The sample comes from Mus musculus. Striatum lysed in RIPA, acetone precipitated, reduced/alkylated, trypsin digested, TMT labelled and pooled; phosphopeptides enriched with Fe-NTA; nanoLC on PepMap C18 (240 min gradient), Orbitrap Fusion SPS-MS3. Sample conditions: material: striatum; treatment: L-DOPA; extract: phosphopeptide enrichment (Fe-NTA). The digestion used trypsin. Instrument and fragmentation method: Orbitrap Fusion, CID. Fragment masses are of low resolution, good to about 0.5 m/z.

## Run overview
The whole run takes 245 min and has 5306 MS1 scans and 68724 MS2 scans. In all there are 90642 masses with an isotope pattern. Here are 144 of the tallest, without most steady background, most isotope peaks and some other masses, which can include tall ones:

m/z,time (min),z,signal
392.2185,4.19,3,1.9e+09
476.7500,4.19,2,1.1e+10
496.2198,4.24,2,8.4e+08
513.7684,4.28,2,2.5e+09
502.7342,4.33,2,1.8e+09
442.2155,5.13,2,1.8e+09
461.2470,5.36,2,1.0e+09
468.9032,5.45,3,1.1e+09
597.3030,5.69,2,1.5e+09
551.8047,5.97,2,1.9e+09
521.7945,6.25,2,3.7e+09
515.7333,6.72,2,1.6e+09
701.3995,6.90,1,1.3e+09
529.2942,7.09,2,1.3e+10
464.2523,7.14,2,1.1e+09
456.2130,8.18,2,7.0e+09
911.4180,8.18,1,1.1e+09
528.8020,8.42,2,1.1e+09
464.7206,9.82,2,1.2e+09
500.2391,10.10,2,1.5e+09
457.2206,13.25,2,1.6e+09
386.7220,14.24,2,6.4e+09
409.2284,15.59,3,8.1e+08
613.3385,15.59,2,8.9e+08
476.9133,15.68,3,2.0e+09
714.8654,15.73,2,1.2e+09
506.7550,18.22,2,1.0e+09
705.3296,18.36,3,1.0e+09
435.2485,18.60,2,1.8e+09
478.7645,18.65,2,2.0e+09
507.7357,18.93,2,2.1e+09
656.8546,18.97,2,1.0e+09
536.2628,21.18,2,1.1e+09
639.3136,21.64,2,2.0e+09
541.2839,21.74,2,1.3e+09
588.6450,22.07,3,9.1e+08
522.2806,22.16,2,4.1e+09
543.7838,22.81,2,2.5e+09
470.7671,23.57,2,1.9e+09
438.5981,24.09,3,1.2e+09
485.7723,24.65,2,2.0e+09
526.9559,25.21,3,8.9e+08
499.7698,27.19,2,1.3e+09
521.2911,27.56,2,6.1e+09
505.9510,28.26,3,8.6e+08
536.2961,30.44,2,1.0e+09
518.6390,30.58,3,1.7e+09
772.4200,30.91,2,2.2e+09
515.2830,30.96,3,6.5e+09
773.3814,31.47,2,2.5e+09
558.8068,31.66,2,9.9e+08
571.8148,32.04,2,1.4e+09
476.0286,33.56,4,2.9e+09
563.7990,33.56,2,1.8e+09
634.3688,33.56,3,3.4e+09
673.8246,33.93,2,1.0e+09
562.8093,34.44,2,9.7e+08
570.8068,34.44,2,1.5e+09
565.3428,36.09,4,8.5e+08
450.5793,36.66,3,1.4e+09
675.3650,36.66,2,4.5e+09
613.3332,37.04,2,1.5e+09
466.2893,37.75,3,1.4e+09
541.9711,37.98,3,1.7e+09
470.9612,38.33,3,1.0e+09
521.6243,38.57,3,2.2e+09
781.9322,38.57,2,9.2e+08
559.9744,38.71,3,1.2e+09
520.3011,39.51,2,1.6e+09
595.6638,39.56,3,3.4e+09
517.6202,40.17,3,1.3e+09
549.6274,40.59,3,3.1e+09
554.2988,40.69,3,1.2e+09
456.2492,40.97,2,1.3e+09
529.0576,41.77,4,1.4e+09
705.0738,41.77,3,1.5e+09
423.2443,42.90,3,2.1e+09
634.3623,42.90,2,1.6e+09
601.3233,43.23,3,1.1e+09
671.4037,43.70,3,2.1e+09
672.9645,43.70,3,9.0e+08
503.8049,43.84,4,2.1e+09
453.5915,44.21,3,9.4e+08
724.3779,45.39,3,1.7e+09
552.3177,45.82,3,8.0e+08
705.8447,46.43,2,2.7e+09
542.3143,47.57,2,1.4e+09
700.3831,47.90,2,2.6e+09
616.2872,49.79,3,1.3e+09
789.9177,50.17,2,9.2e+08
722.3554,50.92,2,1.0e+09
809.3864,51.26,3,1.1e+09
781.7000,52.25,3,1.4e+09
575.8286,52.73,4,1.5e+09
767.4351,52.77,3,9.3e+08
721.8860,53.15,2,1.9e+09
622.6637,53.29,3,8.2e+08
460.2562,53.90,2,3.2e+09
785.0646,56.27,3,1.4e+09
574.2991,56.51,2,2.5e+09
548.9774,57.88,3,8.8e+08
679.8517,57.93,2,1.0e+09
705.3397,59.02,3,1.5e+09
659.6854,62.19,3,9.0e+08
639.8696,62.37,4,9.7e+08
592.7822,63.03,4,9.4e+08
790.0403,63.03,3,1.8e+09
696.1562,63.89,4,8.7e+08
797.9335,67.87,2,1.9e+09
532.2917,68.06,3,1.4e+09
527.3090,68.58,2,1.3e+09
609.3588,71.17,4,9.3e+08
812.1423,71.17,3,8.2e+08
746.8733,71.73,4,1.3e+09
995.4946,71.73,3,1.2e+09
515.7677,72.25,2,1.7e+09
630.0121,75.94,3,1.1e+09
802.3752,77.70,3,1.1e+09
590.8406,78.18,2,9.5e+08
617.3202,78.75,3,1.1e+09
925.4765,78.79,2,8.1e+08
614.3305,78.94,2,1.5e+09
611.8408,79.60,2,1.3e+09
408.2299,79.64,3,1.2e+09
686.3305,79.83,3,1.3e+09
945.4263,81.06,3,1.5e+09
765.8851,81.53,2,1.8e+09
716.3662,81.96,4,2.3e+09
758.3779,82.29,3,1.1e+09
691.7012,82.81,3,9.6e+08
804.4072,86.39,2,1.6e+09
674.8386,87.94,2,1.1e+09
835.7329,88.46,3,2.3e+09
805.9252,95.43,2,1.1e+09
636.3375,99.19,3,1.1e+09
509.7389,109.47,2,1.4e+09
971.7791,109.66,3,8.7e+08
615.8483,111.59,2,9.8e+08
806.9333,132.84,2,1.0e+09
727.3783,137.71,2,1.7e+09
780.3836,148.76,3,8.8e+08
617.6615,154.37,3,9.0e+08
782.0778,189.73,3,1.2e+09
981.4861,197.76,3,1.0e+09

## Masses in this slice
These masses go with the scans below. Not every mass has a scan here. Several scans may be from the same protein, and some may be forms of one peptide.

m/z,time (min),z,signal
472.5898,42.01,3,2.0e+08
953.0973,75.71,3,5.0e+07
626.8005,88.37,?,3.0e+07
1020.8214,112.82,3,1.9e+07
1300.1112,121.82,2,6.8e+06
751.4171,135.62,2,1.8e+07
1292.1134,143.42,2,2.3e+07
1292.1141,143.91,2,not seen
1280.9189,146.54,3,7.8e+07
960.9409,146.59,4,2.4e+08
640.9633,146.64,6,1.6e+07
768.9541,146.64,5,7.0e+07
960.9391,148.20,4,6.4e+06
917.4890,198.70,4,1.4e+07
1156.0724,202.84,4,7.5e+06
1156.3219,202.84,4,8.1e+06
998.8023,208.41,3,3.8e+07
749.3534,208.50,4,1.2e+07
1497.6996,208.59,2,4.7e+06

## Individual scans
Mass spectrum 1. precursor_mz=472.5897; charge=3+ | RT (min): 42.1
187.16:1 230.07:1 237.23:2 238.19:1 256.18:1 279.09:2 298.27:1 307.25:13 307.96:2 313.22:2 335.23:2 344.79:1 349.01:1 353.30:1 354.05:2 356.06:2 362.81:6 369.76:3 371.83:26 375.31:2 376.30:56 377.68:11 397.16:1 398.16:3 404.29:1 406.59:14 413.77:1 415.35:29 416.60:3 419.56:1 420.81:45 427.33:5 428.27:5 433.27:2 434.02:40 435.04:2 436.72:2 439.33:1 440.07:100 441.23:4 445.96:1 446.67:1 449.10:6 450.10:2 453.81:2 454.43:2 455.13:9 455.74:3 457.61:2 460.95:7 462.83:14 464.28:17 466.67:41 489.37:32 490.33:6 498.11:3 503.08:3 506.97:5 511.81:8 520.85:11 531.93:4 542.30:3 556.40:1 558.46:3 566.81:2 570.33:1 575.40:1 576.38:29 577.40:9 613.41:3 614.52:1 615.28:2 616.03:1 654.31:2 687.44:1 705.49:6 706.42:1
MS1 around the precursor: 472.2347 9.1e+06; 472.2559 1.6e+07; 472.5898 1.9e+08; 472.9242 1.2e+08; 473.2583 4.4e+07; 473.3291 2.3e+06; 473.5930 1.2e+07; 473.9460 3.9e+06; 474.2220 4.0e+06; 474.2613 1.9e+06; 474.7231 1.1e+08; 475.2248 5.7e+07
Likeliest peptide: [TMT6plex]-SAS[Phospho]PTSSIK[TMT6plex]
Confidence: 0.25
Runners-up: [TMT6plex]-S[Phospho]ASPTSSIK[TMT6plex], probability 0.20; [TMT6plex]-EGGS[Phospho]SLSIK[TMT6plex], probability 0.20; [TMT6plex]-SASPT[Phospho]SSIK[TMT6plex], probability 0.10
Annotated peaks (first sequence): 371.83 b6-H3PO4^2+ | 376.30 y1 | 415.35 b7-H3PO4^2+ | 420.81 b6^2+ | 440.07 parent-H3PO4^3+ | 455.13 b7-H2O^2+ | 464.28 b7^2+ | 466.67 parent-H2O^3+ | 489.37 y2 | 490.33 y2 isotope | 511.81 b8-H2O^2+ | 520.85 b8^2+ | 558.46 y3-H2O | 576.38 y3 | 577.40 y3 isotope

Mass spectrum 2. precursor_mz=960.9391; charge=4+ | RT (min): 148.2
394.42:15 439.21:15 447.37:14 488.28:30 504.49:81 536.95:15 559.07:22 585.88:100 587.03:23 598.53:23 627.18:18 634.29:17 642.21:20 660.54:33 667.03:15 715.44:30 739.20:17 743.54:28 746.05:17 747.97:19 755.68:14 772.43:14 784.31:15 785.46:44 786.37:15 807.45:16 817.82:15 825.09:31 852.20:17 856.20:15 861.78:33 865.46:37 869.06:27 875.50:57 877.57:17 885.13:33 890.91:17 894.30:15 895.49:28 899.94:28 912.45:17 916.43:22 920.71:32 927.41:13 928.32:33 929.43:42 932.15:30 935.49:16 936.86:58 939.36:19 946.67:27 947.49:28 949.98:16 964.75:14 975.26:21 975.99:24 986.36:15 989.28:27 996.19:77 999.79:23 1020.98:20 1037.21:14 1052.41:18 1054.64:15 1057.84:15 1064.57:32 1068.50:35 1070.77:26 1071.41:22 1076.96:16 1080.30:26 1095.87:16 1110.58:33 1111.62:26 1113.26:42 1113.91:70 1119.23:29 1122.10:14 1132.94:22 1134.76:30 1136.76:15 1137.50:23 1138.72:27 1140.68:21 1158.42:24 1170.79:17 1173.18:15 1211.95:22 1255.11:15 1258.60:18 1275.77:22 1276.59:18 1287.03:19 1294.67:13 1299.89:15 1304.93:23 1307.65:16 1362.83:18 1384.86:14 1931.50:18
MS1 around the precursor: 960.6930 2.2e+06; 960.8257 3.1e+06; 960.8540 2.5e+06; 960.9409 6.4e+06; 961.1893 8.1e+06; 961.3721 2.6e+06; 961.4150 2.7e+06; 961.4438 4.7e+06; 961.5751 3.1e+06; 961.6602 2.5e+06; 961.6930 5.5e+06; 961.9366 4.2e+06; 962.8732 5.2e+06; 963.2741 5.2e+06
Likeliest peptide: [Acetyl]-AESSAATQSPSVSSSSSGAEPS[Phospho]ALGGGGGSPGAC[Carbamidomethyl]PALGAK[TMT6plex]
Confidence: 0.25
Runners-up: [Acetyl]-AESSAATQSPSVSSSSSGAEPSALGGGGGS[Phospho]PGAC[Carbamidomethyl]PALGAK[TMT6plex], probability 0.15; [Acetyl]-AESSAATQSPSVS[Phospho]SSSSGAEPSALGGGGGSPGAC[Carbamidomethyl]PALGAK[TMT6plex], probability 0.10; [Acetyl]-AESSAATQSPSVSSSSS[Phospho]GAEPSALGGGGGSPGAC[Carbamidomethyl]PALGAK[TMT6plex], probability 0.10
The site of the modification is ambiguous.
Annotated peaks (first sequence): 447.37 y2 | 488.28 b5 | 504.49 y3 | 585.88 y10^2+ | 660.54 b7 | 743.54 y15^2+ | 785.46 y6 | 786.37 y6 isotope | 875.50 b9 | 936.86 parent-H3PO4^4+ | 996.19 y20^2+ | 1119.23 y24-H3PO4^2+ | 1140.68 b12-H2O | 1158.42 b26-H3PO4^2+ or b12 | 1170.79 y10 | 1211.95 y25^2+ | 1255.11 y26^2+ or b28-H2O^2+ | 1384.86 b31^2+

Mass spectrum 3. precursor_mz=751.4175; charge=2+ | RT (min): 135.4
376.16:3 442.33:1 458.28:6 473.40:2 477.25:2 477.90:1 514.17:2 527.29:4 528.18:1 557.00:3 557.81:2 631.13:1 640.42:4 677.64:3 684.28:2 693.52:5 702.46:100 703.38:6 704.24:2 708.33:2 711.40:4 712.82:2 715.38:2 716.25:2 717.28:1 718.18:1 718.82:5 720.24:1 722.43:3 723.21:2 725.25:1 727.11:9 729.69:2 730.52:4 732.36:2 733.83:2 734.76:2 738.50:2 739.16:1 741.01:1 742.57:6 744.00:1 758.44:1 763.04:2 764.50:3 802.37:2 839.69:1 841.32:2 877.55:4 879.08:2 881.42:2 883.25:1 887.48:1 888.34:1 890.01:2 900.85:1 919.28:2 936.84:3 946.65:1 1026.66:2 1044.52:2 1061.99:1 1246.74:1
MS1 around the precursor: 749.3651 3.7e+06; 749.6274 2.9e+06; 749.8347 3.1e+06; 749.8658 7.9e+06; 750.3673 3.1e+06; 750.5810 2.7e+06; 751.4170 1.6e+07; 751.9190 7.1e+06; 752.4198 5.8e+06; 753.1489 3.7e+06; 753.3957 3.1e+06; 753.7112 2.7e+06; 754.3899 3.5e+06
Likeliest peptide: [TMT6plex]-IDS[Phospho]ISSLTK[TMT6plex]
Confidence: 0.99
Annotated peaks: 376.16 y1 | 458.28 b2 | 527.29 b3-H3PO4 | 528.18 b3-H3PO4 isotope | 640.42 b4-H3PO4 | 702.46 parent-H3PO4^2+ | 742.57 parent-H2O^2+ | 764.50 y5 | 877.55 y6

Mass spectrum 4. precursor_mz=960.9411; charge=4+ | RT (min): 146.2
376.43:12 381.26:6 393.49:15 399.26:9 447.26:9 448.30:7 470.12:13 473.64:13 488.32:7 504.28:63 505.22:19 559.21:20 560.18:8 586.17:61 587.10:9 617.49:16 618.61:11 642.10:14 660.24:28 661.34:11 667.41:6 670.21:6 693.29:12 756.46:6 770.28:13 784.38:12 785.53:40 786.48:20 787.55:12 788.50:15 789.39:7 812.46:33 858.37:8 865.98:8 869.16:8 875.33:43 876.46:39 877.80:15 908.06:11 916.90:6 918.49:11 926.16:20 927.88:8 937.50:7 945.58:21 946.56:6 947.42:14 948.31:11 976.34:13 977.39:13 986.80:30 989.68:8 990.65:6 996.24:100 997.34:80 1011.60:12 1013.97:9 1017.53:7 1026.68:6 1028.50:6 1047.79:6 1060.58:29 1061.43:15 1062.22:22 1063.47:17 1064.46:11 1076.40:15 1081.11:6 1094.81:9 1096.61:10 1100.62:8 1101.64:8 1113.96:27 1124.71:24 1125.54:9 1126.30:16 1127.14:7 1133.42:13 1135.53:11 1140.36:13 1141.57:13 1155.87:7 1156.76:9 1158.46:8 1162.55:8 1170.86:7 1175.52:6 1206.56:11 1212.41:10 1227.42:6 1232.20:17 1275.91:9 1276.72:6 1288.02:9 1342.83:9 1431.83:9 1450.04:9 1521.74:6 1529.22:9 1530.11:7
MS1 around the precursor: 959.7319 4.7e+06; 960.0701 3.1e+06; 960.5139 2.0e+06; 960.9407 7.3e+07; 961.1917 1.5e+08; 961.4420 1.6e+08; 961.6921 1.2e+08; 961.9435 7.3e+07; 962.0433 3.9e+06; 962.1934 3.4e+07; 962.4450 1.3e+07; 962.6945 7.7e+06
Likeliest peptide: [Acetyl]-AESSAATQSPSVSSSSSGAEPSALGGGGGS[Phospho]PGAC[Carbamidomethyl]PALGAK[TMT6plex]
Confidence: 0.60
Runners-up: [Acetyl]-AESSAATQSPSVSSSSSGAEPS[Phospho]ALGGGGGSPGAC[Carbamidomethyl]PALGAK[TMT6plex], probability 0.25
The site of the modification is ambiguous.
Annotated peaks (first sequence): 393.49 y6^2+ | 447.26 y2 | 488.32 b5 | 504.28 y3 | 505.22 y3 isotope | 559.21 b6 | 560.18 b6 isotope | 586.17 y10^2+ | 617.49 y4 | 660.24 b7 | 661.34 b7 isotope | 785.53 y6 | 786.48 y6 isotope | 858.37 b9-NH3 | 875.33 b9 | 916.90 b20-H2O^2+ | 926.16 b20^2+ | 945.58 y7 | 946.56 y7 isotope | 947.42 y19^2+ or y20-H3PO4^2+ | 996.24 y20^2+ | 1011.60 y21-H3PO4^2+ | 1060.58 y21^2+ | 1124.71 y23^2+ | 1158.46 b12 | 1162.55 y25-H3PO4^2+

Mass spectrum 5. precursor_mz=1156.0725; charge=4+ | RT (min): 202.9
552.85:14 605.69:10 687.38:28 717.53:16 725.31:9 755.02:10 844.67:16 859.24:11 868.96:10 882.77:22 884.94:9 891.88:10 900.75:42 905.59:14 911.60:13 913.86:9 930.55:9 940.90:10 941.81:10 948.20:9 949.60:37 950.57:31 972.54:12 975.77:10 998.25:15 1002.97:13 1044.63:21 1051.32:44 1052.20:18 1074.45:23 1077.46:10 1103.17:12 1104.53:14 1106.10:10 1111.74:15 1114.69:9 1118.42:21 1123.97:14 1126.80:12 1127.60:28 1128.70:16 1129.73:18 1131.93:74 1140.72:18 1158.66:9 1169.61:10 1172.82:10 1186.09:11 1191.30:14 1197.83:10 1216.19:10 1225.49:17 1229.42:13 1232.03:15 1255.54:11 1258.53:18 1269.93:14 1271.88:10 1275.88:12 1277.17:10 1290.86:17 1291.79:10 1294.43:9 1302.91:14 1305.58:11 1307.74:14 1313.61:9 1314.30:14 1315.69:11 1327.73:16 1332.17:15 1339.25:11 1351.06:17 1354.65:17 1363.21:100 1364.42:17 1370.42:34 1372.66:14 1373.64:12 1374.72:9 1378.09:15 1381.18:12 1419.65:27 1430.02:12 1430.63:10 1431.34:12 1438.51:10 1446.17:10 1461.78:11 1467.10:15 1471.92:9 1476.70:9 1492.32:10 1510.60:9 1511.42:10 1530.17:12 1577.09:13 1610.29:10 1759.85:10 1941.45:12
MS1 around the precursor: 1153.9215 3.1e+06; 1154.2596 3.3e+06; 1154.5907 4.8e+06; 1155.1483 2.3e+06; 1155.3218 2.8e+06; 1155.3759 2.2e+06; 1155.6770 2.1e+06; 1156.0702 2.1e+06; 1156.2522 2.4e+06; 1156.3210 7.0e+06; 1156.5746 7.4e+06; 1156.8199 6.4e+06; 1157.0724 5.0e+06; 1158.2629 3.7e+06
Likeliest peptide: [TMT6plex]-AEHIC[Carbamidomethyl]TYSLS[Phospho]PSELPVASVEK[TMT6plex]DS[Phospho]PESPFEVIIDK[TMT6plex]
Confidence: 0.40
Runners-up: [TMT6plex]-AEHIC[Carbamidomethyl]TYSLS[Phospho]PSELPVASVEK[TMT6plex]DSPES[Phospho]PFEVIIDK[TMT6plex], probability 0.30
The site of the modification is ambiguous.
Annotated peaks (first sequence): 552.85 b7^2+ | 687.38 b10-H3PO4^2+ | 717.53 y4 | 900.75 b14-H3PO4^2+ | 949.60 b14^2+ | 1051.32 y24^3+ | 1104.53 b7 | 1126.80 b18^2+ | 1131.93 parent-H3PO4^4+ | 1229.42 y17^2+ | 1314.30 y19^2+ | 1363.21 y20^2+ | 1370.42 b21-H3PO4^2+ or y21-H3PO4^2+ | 1419.65 y21^2+ or b21^2+ | 1476.70 b22^2+ | 1511.42 b23-H3PO4^2+

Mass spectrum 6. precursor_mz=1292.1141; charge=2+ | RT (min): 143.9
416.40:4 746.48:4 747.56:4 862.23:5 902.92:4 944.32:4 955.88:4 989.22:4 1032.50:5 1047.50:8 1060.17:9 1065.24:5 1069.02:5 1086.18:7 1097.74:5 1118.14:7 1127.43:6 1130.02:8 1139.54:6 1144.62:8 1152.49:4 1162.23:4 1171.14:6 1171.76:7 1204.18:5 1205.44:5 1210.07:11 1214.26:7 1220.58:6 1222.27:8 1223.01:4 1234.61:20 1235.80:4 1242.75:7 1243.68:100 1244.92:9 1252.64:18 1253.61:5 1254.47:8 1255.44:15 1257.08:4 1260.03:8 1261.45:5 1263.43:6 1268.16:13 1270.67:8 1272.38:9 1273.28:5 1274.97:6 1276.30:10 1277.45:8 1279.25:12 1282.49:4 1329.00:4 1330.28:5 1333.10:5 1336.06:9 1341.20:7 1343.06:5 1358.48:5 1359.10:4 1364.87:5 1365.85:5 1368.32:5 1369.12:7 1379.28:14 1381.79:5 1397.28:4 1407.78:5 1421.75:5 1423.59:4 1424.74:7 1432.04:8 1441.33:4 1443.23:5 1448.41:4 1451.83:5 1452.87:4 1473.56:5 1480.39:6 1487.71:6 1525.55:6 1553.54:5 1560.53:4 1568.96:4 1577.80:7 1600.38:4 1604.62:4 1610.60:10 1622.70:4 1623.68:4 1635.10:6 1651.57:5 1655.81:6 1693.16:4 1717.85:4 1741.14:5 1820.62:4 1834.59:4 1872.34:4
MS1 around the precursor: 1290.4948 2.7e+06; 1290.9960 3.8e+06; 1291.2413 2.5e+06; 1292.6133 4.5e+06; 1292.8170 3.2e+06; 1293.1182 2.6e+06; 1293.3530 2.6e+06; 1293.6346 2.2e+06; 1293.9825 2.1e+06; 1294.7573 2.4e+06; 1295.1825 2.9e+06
Likeliest peptide: [TMT6plex]-ETTGGAPTMS[Phospho]PDLEQEQLTIR
Confidence: 0.55
Runners-up: [TMT6plex]-ETTGGAPTMSPDLEQEQLT[Phospho]IR, probability 0.35
The site of the modification is ambiguous.
Annotated peaks (first sequence): 746.48 b6 | 1047.50 a9 | 1144.62 b10-H3PO4 | 1622.70 y13-NH3 | 1623.68 y13-NH3 isotope

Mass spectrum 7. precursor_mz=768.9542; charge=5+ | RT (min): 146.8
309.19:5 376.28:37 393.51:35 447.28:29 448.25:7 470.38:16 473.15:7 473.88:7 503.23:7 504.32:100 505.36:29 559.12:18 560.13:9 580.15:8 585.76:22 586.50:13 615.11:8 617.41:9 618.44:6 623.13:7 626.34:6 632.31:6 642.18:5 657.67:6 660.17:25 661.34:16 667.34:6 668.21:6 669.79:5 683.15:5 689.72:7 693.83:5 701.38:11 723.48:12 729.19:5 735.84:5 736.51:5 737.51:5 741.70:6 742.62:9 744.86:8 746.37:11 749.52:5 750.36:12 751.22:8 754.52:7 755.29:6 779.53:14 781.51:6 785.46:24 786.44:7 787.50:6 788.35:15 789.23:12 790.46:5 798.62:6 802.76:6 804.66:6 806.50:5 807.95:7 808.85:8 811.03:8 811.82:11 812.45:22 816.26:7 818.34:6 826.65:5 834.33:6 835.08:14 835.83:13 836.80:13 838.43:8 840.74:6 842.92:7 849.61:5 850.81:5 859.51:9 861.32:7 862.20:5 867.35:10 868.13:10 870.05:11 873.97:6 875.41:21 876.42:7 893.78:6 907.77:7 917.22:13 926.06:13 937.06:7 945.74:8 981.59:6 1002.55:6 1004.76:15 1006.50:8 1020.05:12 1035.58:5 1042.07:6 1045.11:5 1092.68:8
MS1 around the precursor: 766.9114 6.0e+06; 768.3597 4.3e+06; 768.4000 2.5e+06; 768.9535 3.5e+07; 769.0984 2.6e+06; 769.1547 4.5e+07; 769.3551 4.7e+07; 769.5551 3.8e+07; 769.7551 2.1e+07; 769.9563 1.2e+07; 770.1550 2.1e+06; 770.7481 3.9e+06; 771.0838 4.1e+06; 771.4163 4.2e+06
Likeliest peptide: [Acetyl]-AESSAATQSPSVSSSSSGAEPSALGGGGGS[Phospho]PGAC[Carbamidomethyl]PALGAK[TMT6plex]
Confidence: 0.25
Runners-up: [Acetyl]-AESSAATQSPS[Phospho]VSSSSSGAEPSALGGGGGSPGAC[Carbamidomethyl]PALGAK[TMT6plex], probability 0.15; [Acetyl]-AESSAATQSPSVS[Phospho]SSSSGAEPSALGGGGGSPGAC[Carbamidomethyl]PALGAK[TMT6plex], probability 0.10; [Acetyl]-AESSAATQS[Phospho]PSVSSSSSGAEPSALGGGGGSPGAC[Carbamidomethyl]PALGAK[TMT6plex], probability 0.10
The site of the modification is ambiguous.
Annotated peaks (first sequence): 376.28 y1 | 393.51 y6^2+ | 447.28 y2 | 448.25 y2 isotope | 504.32 y3 | 505.36 y3 isotope | 559.12 b6 | 560.13 b6 isotope | 617.41 y4 | 660.17 b7 | 785.46 y6 | 786.44 y6 isotope | 788.35 b8 | 811.82 y16^2+ | 875.41 b9 | 876.42 b9 isotope | 926.06 b20^2+

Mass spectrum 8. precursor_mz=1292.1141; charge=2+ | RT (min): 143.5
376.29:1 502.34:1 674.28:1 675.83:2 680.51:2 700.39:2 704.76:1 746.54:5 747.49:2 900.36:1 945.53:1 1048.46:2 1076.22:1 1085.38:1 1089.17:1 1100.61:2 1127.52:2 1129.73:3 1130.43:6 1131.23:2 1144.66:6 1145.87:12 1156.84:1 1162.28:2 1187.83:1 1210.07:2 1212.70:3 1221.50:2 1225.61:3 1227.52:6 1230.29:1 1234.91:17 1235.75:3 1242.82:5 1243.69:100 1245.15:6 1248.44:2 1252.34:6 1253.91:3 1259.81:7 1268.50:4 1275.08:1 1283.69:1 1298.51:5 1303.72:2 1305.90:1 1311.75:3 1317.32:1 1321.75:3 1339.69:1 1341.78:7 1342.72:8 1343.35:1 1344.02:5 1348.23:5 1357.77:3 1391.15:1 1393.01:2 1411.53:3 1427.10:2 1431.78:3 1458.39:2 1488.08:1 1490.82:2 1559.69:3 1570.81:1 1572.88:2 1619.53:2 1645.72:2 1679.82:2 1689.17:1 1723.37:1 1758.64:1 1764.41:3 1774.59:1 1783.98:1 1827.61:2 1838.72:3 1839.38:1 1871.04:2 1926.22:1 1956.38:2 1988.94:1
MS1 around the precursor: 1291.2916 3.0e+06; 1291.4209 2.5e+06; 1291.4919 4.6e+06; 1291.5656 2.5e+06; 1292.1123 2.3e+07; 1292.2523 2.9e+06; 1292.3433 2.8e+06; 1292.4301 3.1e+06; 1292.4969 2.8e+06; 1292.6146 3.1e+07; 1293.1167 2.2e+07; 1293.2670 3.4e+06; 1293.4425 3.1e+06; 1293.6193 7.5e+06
Likeliest peptide: [TMT6plex]-ETTGGAPT[Phospho]MSPDLEQEQLTIR
Confidence: 0.50
Runners-up: [TMT6plex]-ETTGGAPTMS[Phospho]PDLEQEQLTIR, probability 0.40
The site of the modification is ambiguous.
Annotated peaks (first sequence): 746.54 b6 | 747.49 b6 isotope | 1129.73 y9 | 1144.66 b10-H3PO4 | 1225.61 b10-NH3 | 1242.82 b10 | 1311.75 a11 | 1321.75 b11-H2O | 1341.78 y11 | 1559.69 y13

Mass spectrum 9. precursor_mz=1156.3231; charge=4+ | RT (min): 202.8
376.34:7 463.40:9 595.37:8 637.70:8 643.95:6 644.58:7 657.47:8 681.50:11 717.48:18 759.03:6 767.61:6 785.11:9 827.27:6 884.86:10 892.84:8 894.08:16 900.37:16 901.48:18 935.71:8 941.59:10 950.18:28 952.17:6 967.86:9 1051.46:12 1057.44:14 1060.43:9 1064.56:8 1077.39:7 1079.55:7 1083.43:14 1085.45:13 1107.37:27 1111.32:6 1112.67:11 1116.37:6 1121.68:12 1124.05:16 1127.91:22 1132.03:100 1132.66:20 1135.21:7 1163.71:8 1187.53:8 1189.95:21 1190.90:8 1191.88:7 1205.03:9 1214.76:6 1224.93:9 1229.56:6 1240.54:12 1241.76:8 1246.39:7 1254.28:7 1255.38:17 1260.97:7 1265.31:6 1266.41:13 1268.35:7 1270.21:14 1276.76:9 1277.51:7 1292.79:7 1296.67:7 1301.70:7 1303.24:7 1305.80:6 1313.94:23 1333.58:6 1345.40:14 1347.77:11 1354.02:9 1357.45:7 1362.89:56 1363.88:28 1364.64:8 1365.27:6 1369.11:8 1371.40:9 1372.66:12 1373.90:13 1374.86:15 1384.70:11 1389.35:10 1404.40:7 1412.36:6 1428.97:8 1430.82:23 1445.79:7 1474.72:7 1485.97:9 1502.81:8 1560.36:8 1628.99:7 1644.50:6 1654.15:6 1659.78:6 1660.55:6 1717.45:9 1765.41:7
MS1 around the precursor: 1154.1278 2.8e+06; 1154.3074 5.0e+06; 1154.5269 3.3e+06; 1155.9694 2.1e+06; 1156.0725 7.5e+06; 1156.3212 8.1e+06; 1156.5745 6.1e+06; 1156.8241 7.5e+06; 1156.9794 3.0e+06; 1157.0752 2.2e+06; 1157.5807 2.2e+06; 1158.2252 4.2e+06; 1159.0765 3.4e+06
Likeliest peptide: [TMT6plex]-AEHIC[Carbamidomethyl]TYSLS[Phospho]PSELPVASVEK[TMT6plex]DS[Phospho]PESPFEVIIDK[TMT6plex] at M+1
Confidence: 0.35
Runners-up: [TMT6plex]-AEHIC[Carbamidomethyl]TYS[Phospho]LSPSELPVASVEK[TMT6plex]DS[Phospho]PESPFEVIIDK[TMT6plex] at M+1, probability 0.15; [TMT6plex]-AEHIC[Carbamidomethyl]TYSLS[Phospho]PSELPVAS[Phospho]VEK[TMT6plex]DSPESPFEVIIDK[TMT6plex] at M+1, probability 0.10; [TMT6plex]-AEHIC[Carbamidomethyl]TYSLSPS[Phospho]ELPVASVEK[TMT6plex]DS[Phospho]PESPFEVIIDK[TMT6plex] at M+1, probability 0.05
The site of the modification is ambiguous.
Annotated peaks (first sequence): 376.34 y1 | 595.37 y8^2+ | 717.48 y4 | 785.11 b11^2+ | 900.37 b14-H3PO4^2+ | 941.59 b6 | 1077.39 b18-H3PO4^2+ | 1083.43 b17^2+ or b25-H3PO4^3+ | 1132.03 parent-H3PO4^4+ | 1189.95 y8 | 1190.90 y8 isotope | 1240.54 b20^2+ | 1276.76 y9 | 1313.94 y20-H3PO4^2+ or y19^2+ | 1362.89 y20^2+ | 1502.81 y11 | 1560.36 b23^2+ | 1765.41 b27^2+

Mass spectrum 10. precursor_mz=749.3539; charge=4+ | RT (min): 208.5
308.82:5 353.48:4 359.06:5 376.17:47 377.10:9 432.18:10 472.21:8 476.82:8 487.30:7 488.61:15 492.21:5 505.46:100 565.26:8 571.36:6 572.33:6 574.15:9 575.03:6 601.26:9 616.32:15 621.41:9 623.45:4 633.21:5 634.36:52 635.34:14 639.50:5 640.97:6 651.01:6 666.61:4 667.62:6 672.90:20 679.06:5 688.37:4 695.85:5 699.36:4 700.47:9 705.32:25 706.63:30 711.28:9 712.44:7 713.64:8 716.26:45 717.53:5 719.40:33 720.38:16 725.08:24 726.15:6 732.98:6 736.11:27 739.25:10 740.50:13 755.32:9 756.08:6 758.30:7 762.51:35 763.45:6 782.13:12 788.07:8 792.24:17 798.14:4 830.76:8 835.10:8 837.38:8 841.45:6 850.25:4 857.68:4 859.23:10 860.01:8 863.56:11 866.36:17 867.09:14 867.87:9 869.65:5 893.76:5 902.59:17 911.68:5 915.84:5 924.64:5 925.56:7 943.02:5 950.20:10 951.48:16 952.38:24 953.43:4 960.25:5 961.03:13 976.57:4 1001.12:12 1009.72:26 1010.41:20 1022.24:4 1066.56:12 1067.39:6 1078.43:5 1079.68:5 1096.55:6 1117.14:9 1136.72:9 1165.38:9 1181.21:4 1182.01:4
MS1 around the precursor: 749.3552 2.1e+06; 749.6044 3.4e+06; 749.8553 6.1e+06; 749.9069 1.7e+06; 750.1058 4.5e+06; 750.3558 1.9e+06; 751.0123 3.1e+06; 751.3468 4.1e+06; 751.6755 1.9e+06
Likeliest peptide: [TMT6plex]-YVEDTDGSS[Phospho]PEDLMAVLTGAEEK[TMT6plex]
Confidence: 0.85
Runners-up: [TMT6plex]-YVEDTDGS[Phospho]SPEDLMAVLTGAEEK[TMT6plex], probability 0.10
The site of the modification is ambiguous.
Annotated peaks (first sequence): 376.17 y1 | 377.10 y1 isotope | 432.18 y6^2+ | 487.30 y2-H2O | 492.21 b2 | 505.46 y2 | 616.32 y3-H2O | 621.41 b3 | 634.36 y3 | 635.34 y3 isotope | 695.85 y11^2+ | 705.32 y4 | 725.08 parent-H3PO4^4+ | 762.51 y5 | 763.45 y5 isotope | 837.38 b5 | 859.23 b13^2+ | 863.56 y6 | 866.36 y14^2+ | 950.20 y15^2+ | 951.48 b15-H2O^2+ | 952.38 b6 | 953.43 b6 isotope | 976.57 y7 | 1001.12 b16-H2O^2+ | 1010.41 b16^2+ | 1066.56 b17^2+ | 1078.43 b8-H2O | 1117.14 b18^2+ | 1136.72 b19-H2O^2+ | 1165.38 b9-H3PO4

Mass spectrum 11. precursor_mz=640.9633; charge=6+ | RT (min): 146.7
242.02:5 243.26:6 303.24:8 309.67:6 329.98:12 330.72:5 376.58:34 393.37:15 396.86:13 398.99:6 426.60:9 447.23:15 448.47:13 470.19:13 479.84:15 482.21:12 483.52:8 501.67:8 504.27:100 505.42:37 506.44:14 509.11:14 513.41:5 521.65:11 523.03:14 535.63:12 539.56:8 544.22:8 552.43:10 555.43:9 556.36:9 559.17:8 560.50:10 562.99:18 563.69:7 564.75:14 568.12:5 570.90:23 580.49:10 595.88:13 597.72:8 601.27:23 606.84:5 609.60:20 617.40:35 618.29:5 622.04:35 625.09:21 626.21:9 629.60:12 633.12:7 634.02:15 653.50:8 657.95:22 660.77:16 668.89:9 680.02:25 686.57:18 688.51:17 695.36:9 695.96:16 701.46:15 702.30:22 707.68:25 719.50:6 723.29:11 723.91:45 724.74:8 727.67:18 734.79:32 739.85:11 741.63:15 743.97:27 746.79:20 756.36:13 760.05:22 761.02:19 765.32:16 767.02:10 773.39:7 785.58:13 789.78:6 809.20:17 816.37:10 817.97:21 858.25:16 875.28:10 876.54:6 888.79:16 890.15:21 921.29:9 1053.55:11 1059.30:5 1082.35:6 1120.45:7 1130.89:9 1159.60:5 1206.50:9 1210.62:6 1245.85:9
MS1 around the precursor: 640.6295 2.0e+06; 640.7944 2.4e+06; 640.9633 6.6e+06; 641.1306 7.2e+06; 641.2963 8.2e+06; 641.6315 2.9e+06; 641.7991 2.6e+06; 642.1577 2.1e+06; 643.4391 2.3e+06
Likeliest peptide: [Acetyl]-AESSAATQSPSVSSSSSGAEPSALGGGGGS[Phospho]PGAC[Carbamidomethyl]PALGAK[TMT6plex]
Confidence: 0.15
Runners-up: [Acetyl]-AESSAATQSPSVSS[Phospho]SSSGAEPSALGGGGGSPGAC[Carbamidomethyl]PALGAK[TMT6plex], probability 0.10; [Acetyl]-AESSAATQSPSVSSS[Phospho]SSGAEPSALGGGGGSPGAC[Carbamidomethyl]PALGAK[TMT6plex], probability 0.10; [Acetyl]-AESSAATQSPSVSSSS[Phospho]SGAEPSALGGGGGSPGAC[Carbamidomethyl]PALGAK[TMT6plex], probability 0.10
The site of the modification is ambiguous.
Annotated peaks (first sequence): 243.26 b2 | 376.58 y1 | 447.23 y2 | 470.19 b5-H2O | 504.27 y3 | 505.42 y3 isotope | 559.17 b6 | 617.40 y4 | 618.29 y4 isotope | 688.51 y5 | 734.79 y15-H3PO4^2+ | 785.58 y6 | 875.28 b9 | 1053.55 b23^2+ | 1059.30 b11

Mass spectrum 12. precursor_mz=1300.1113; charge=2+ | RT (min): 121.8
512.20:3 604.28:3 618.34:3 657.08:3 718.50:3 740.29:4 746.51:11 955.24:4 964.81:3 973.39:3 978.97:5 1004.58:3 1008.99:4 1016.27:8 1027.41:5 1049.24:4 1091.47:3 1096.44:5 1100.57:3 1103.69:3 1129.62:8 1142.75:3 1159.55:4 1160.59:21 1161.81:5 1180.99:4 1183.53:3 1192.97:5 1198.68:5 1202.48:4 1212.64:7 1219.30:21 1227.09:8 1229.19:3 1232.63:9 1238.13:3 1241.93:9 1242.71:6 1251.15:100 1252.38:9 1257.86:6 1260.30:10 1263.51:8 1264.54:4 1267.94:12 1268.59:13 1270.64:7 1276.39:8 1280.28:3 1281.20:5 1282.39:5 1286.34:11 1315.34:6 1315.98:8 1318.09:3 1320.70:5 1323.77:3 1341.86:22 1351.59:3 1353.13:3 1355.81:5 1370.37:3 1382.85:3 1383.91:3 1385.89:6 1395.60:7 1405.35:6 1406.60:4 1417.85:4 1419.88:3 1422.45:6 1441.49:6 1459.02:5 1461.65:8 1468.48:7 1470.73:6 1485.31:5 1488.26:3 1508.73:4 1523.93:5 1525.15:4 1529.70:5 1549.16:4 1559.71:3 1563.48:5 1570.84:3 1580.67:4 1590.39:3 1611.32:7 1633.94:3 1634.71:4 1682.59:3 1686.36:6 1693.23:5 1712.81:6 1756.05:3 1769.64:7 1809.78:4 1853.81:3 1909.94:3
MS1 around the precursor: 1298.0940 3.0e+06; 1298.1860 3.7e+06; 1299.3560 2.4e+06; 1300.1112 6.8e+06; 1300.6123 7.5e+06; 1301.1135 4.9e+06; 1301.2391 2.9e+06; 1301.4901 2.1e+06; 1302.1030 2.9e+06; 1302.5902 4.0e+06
Likeliest peptide: [TMT6plex]-ETTGGAPTM[Oxidation]S[Phospho]PDLEQEQLTIR
Confidence: 0.90
Annotated peaks: 618.34 b4 | 718.50 a6 | 746.51 b6 | 1016.27 y8 | 1091.47 b9 | 1129.62 y9 | 1160.59 b10-H3PO4 | 1251.15 parent-H3PO4^2+ | 1323.77 y11-H2O | 1341.86 y11 | 1355.81 b11 | 1470.73 b12 | 1508.73 y12 | 1712.81 b14 | 1756.05 y15-H3PO4 | 1853.81 y15

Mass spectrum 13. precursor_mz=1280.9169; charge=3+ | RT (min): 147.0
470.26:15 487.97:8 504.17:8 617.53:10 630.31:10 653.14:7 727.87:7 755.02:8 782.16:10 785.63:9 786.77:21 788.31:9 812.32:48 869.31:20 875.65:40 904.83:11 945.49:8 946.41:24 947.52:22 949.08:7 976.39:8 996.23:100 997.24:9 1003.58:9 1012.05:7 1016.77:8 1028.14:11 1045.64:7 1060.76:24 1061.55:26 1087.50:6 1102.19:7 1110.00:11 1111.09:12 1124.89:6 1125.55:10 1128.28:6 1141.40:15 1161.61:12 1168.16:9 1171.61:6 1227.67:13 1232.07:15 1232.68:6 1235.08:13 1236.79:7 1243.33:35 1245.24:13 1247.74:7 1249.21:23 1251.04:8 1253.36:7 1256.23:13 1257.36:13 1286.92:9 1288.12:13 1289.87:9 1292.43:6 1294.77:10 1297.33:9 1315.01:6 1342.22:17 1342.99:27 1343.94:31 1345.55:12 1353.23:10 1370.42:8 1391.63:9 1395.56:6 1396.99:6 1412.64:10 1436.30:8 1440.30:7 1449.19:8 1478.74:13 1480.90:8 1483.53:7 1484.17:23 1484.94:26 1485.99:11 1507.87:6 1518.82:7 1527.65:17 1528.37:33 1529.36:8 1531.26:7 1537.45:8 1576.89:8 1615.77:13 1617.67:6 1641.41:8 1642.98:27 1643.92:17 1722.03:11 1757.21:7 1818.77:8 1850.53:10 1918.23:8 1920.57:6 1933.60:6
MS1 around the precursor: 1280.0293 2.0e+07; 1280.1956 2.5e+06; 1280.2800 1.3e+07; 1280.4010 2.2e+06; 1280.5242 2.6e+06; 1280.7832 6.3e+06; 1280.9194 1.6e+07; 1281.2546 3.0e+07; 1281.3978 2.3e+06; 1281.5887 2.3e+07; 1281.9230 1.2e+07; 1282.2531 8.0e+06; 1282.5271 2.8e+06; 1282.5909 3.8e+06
Likeliest peptide: [Acetyl]-AESSAATQSPSVSSSSSGAEPSALGGGGGS[Phospho]PGAC[Carbamidomethyl]PALGAK[TMT6plex]
Confidence: 0.85
Runners-up: [Acetyl]-AESSAATQSPSVSSSSSGAEPS[Phospho]ALGGGGGSPGAC[Carbamidomethyl]PALGAK[TMT6plex], probability 0.15
The site of the modification is ambiguous.
Annotated peaks (first sequence): 470.26 b5-H2O | 504.17 y3 | 617.53 y4 | 755.02 y14^2+ | 785.63 y6 | 788.31 b8 | 812.32 y16^2+ | 875.65 b9 | 945.49 y7 | 996.23 y20^2+ | 1016.77 y8 | 1060.76 y21^2+ | 1110.00 b24^2+ | 1124.89 y23^2+ | 1141.40 b12-NH3 | 1168.16 y24^2+ | 1243.33 b29-H2O^2+ | 1286.92 b30-H3PO4^2+ | 1342.22 y28^2+ | 1391.63 y29^2+ or a15 | 1484.17 y31^2+ | 1527.65 y32^2+ | 1528.37 b35-H3PO4^2+ or b34^2+

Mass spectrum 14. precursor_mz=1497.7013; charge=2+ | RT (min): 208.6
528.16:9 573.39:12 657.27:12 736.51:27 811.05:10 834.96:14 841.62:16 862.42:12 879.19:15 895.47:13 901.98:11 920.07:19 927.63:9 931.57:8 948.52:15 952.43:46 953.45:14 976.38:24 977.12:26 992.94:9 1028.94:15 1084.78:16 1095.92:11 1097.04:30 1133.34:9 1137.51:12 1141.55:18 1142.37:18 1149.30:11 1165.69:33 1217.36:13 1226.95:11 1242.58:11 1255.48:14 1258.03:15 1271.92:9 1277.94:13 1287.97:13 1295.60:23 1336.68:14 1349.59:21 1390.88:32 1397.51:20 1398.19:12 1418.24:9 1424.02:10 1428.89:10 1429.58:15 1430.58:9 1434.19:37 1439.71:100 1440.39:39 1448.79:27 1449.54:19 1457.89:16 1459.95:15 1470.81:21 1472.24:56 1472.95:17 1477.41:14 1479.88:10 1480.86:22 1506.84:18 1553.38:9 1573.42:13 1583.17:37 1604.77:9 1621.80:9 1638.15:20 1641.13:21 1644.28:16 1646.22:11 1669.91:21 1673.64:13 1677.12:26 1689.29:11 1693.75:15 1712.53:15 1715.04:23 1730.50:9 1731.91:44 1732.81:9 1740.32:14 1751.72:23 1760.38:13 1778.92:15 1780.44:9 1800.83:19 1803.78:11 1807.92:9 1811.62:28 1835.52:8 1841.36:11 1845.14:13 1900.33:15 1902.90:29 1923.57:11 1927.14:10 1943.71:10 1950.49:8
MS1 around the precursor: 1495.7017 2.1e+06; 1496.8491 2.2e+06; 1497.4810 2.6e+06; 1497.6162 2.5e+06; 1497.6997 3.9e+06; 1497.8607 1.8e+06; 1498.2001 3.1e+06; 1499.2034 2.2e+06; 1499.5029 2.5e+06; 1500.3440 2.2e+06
Likeliest peptide: [TMT6plex]-YVEDTDGSS[Phospho]PEDLMAVLTGAEEK[TMT6plex]
Confidence: 0.65
Runners-up: [TMT6plex]-YVEDTDGS[Phospho]SPEDLMAVLTGAEEK[TMT6plex], probability 0.25
The site of the modification is ambiguous.
Annotated peaks (first sequence): 736.51 b4 | 952.43 b6 | 953.45 b6 isotope | 976.38 y7 | 1165.69 b9-H3PO4 | 1390.88 y11 | 1448.79 parent-H3PO4^2+ | 1604.77 b12 | 1731.91 y14 | 1732.81 y14 isotope | 1800.83 y15-H3PO4

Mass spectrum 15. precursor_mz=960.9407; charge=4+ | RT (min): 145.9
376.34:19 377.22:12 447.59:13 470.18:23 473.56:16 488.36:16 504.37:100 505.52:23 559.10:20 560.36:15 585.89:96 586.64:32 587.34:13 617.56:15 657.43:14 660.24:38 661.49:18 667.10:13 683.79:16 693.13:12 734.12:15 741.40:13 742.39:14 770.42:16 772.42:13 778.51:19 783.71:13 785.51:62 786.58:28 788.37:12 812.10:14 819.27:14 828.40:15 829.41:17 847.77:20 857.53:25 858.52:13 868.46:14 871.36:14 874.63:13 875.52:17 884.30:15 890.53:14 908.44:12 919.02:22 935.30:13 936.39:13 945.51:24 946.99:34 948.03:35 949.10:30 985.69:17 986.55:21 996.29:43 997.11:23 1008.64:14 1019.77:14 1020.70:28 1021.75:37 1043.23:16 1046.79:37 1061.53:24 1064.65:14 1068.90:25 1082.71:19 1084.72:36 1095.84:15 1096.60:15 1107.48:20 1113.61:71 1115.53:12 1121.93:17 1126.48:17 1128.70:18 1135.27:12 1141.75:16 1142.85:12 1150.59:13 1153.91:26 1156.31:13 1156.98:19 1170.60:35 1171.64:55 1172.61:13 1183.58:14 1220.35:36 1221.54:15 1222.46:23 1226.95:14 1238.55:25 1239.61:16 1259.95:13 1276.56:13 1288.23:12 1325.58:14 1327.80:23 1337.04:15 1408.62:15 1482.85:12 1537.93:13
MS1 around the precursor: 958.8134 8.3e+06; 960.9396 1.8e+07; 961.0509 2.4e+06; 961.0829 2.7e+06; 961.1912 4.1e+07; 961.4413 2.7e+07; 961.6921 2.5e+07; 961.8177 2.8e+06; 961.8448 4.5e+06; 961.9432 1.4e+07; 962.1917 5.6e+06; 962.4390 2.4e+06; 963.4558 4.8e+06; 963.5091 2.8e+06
Likeliest peptide: [Acetyl]-AESSAATQS[Phospho]PSVSSSSSGAEPSALGGGGGSPGAC[Carbamidomethyl]PALGAK[TMT6plex]
Confidence: 0.30
Runners-up: [Acetyl]-AESSAATQSPSVSSSSSGAEPSALGGGGGS[Phospho]PGAC[Carbamidomethyl]PALGAK[TMT6plex], probability 0.20; [Acetyl]-AESSAATQSPS[Phospho]VSSSSSGAEPSALGGGGGSPGAC[Carbamidomethyl]PALGAK[TMT6plex], probability 0.15; [Acetyl]-AESSAATQSPSVS[Phospho]SSSSGAEPSALGGGGGSPGAC[Carbamidomethyl]PALGAK[TMT6plex], probability 0.05
The site of the modification is ambiguous.
Annotated peaks (first sequence): 376.34 y1 | 470.18 b5-H2O | 504.37 y3 | 505.52 y3 isotope | 585.89 y10^2+ | 660.24 b7 | 785.51 y6 | 786.58 y6 isotope | 788.37 b8 | 945.51 y7 | 946.99 y20-H2O^2+ | 1020.70 y21^2+ | 1084.72 y23^2+ | 1170.60 y10 | 1171.64 y25^2+ | 1238.55 b12 | 1239.61 b12 isotope | 1325.58 b13

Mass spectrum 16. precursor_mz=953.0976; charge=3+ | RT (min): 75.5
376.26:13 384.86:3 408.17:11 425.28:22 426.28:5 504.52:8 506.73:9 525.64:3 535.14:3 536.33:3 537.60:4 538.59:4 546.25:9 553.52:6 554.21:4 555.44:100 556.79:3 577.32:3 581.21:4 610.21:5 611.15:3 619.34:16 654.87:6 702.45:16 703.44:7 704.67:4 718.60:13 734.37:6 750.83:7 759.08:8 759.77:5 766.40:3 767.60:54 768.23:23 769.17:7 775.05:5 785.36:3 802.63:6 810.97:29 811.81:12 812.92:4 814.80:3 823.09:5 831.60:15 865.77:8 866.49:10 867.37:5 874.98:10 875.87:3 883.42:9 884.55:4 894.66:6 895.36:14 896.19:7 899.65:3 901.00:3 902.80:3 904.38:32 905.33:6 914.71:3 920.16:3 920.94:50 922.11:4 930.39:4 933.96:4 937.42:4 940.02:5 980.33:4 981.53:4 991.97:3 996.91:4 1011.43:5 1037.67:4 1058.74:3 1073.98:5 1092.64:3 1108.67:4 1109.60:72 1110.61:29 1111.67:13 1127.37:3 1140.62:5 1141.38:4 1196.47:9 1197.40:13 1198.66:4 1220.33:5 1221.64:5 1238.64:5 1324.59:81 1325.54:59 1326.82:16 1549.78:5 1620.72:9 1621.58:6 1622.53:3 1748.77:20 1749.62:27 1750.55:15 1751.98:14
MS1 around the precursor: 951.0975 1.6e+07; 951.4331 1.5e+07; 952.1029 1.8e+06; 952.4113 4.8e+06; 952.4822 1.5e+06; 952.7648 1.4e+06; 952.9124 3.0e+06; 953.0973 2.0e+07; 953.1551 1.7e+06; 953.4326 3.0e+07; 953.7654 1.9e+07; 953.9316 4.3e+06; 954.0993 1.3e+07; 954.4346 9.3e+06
Likeliest peptide: [TMT6plex]-SEMC[Carbamidomethyl]ENSEQPQAQPET[Phospho]PTQK[TMT6plex]
Confidence: 0.99
Annotated peaks: 376.26 y1 | 504.52 y2 | 506.73 y6^2+ | 555.44 y7^2+ | 577.32 b3 | 619.34 y8^2+ | 654.87 y9^2+ | 702.45 y4 | 703.44 y4 isotope | 718.60 y11-H3PO4^2+ | 767.60 y11^2+ | 810.97 b12^2+ | 831.60 y12^2+ | 874.98 b13^2+ | 883.42 y5 | 884.55 y5 isotope | 920.94 parent-H3PO4^3+ | 1109.60 y7 | 1110.61 y7 isotope | 1196.47 b8 | 1324.59 b9 | 1325.54 b9 isotope | 1549.78 b11 | 1620.72 b12 | 1621.58 b12 isotope | 1748.77 b13

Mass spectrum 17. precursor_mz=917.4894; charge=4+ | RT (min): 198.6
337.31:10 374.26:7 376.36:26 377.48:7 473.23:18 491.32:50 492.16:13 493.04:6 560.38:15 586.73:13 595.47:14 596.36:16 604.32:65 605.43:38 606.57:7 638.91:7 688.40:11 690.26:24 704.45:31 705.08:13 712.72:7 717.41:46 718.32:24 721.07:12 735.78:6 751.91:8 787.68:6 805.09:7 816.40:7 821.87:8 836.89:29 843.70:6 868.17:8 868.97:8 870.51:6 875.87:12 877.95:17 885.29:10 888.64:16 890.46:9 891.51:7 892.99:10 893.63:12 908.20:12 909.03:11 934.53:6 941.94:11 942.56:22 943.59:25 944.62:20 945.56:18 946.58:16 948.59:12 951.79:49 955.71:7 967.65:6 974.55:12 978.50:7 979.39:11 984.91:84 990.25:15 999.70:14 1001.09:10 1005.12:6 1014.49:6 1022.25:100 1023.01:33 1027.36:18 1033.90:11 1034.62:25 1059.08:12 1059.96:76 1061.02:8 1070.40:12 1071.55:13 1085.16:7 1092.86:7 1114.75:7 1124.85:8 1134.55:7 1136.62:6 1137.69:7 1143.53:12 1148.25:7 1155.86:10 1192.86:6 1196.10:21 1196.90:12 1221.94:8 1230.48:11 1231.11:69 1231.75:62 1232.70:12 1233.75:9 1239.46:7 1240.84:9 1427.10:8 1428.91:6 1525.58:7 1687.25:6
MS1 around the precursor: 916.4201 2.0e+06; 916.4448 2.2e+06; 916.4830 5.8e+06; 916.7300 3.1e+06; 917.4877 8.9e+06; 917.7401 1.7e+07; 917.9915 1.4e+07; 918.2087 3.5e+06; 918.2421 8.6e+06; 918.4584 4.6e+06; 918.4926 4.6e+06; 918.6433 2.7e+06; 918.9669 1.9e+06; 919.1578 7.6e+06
Likeliest peptide: [TMT6plex]-SLSPSELPVASVEK[TMT6plex]DS[Phospho]PESPFEVIIDK[TMT6plex]
Confidence: 0.95
Annotated peaks: 376.36 y1 | 377.48 y1 isotope | 473.23 y2-H2O or y6^2+ | 491.32 y2 | 492.16 y2 isotope | 595.47 y8^2+ | 596.36 b4-H2O | 604.32 y3 | 638.91 y9^2+ | 717.41 y4 | 718.32 y4 isotope | 816.40 y5 | 941.94 b14^2+ | 943.59 b7 | 999.70 b15^2+ | 1071.55 y14^2+ | 1196.10 b18^2+ | 1231.11 b19-H2O^2+ or b19-NH3^2+ | 1427.10 b23-H3PO4^2+

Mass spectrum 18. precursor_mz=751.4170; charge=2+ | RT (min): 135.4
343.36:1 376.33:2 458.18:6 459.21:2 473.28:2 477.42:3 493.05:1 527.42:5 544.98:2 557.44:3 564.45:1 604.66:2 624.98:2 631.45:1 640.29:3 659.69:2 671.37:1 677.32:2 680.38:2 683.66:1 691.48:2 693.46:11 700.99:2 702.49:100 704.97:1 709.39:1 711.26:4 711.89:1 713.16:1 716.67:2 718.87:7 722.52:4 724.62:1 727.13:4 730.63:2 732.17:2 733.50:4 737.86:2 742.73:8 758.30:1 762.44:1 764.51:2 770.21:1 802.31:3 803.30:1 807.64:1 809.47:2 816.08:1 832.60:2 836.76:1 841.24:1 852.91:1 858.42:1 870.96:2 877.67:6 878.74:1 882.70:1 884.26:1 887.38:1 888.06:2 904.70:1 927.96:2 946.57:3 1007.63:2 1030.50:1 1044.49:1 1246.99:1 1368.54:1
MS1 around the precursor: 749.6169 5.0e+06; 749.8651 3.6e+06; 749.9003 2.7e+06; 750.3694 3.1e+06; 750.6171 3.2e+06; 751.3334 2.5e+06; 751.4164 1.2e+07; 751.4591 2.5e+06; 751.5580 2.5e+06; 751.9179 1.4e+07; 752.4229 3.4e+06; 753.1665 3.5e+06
The same precursor as scan 3 and at about the same time. Recurring here: that scan's b2, y1 and y6.
Likeliest peptide: [TMT6plex]-IDS[Phospho]ISSLTK[TMT6plex]
Confidence: 0.98
Annotated peaks: 376.33 y1 | 458.18 b2 | 459.21 b2 isotope | 477.42 y2 | 527.42 b3-H3PO4 | 640.29 b4-H3PO4 | 677.32 y4 | 702.49 parent-H3PO4^2+ | 877.67 y6 | 878.74 y6 isotope | 946.57 y7-H3PO4 | 1007.63 b7-H2O

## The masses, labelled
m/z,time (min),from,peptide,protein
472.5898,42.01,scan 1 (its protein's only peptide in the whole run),[TMT6plex]-SAS[Phospho]PTSSIK[TMT6plex] (only a guess),"Adam29, if the peptide is right (rests on one peptide)"
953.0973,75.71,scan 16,[TMT6plex]-SEMC[Carbamidomethyl]ENSEQPQAQPET[Phospho]PTQK[TMT6plex],Rtn3
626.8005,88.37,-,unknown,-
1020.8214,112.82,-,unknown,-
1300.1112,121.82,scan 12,[TMT6plex]-ETTGGAPTM[Oxidation]S[Phospho]PDLEQEQLTIR,Rtn3
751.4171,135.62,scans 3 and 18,[TMT6plex]-IDS[Phospho]ISSLTK[TMT6plex],Rtn3
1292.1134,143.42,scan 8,[TMT6plex]-ETTGGAPT[Phospho]MSPDLEQEQLTIR (site uncertain),Rtn3
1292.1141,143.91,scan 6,[TMT6plex]-ETTGGAPTMS[Phospho]PDLEQEQLTIR (site uncertain),Rtn3
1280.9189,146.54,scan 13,[Acetyl]-AESSAATQSPSVSSSSSGAEPSALGGGGGS[Phospho]PGAC[Carbamidomethyl]PALGAK[TMT6plex] (site uncertain),Rtn3
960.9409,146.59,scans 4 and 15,[Acetyl]-AESSAATQSPSVSSSSSGAEPSALGGGGGS[Phospho]PGAC[Carbamidomethyl]PALGAK[TMT6plex] (site uncertain),Rtn3
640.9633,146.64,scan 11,[Acetyl]-AESSAATQSPSVSSSSSGAEPSALGGGGGS[Phospho]PGAC[Carbamidomethyl]PALGAK[TMT6plex] (only a guess),"Rtn3, if the peptide is right"
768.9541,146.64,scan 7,[Acetyl]-AESSAATQSPSVSSSSSGAEPSALGGGGGS[Phospho]PGAC[Carbamidomethyl]PALGAK[TMT6plex] (only a guess),"Rtn3, if the peptide is right"
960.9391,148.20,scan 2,[Acetyl]-AESSAATQSPSVSSSSSGAEPS[Phospho]ALGGGGGSPGAC[Carbamidomethyl]PALGAK[TMT6plex] (only a guess),"Rtn3, if the peptide is right"
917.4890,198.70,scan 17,[TMT6plex]-SLSPSELPVASVEK[TMT6plex]DS[Phospho]PESPFEVIIDK[TMT6plex],Rtn3
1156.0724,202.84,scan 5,[TMT6plex]-AEHIC[Carbamidomethyl]TYSLS[Phospho]PSELPVASVEK[TMT6plex]DS[Phospho]PESPFEVIIDK[TMT6plex] (only a guess),"Rtn3, if the peptide is right"
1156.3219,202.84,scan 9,[TMT6plex]-AEHIC[Carbamidomethyl]TYSLS[Phospho]PSELPVASVEK[TMT6plex]DS[Phospho]PESPFEVIIDK[TMT6plex] at M+1 (only a guess),"Rtn3, if the peptide is right"
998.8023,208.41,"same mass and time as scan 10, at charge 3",[TMT6plex]-YVEDTDGSS[Phospho]PEDLMAVLTGAEEK[TMT6plex] (site uncertain),Rtn3
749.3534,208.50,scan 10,[TMT6plex]-YVEDTDGSS[Phospho]PEDLMAVLTGAEEK[TMT6plex] (site uncertain),Rtn3
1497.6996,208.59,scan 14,[TMT6plex]-YVEDTDGSS[Phospho]PEDLMAVLTGAEEK[TMT6plex] (site uncertain),Rtn3

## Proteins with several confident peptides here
- Scans 3, 4, 6, 8, 10, 12, 13, 14, 16, 17 and 18: 6 peptides of Reticulon-3 (Rtn3, Q9ES97). These scans cover residues 2-41, 215-241, 509-528, 589-611, 664-684 and 750-758 of its 964 residues. Scans 2, 5, 7, 9, 11 and 15 may belong here too.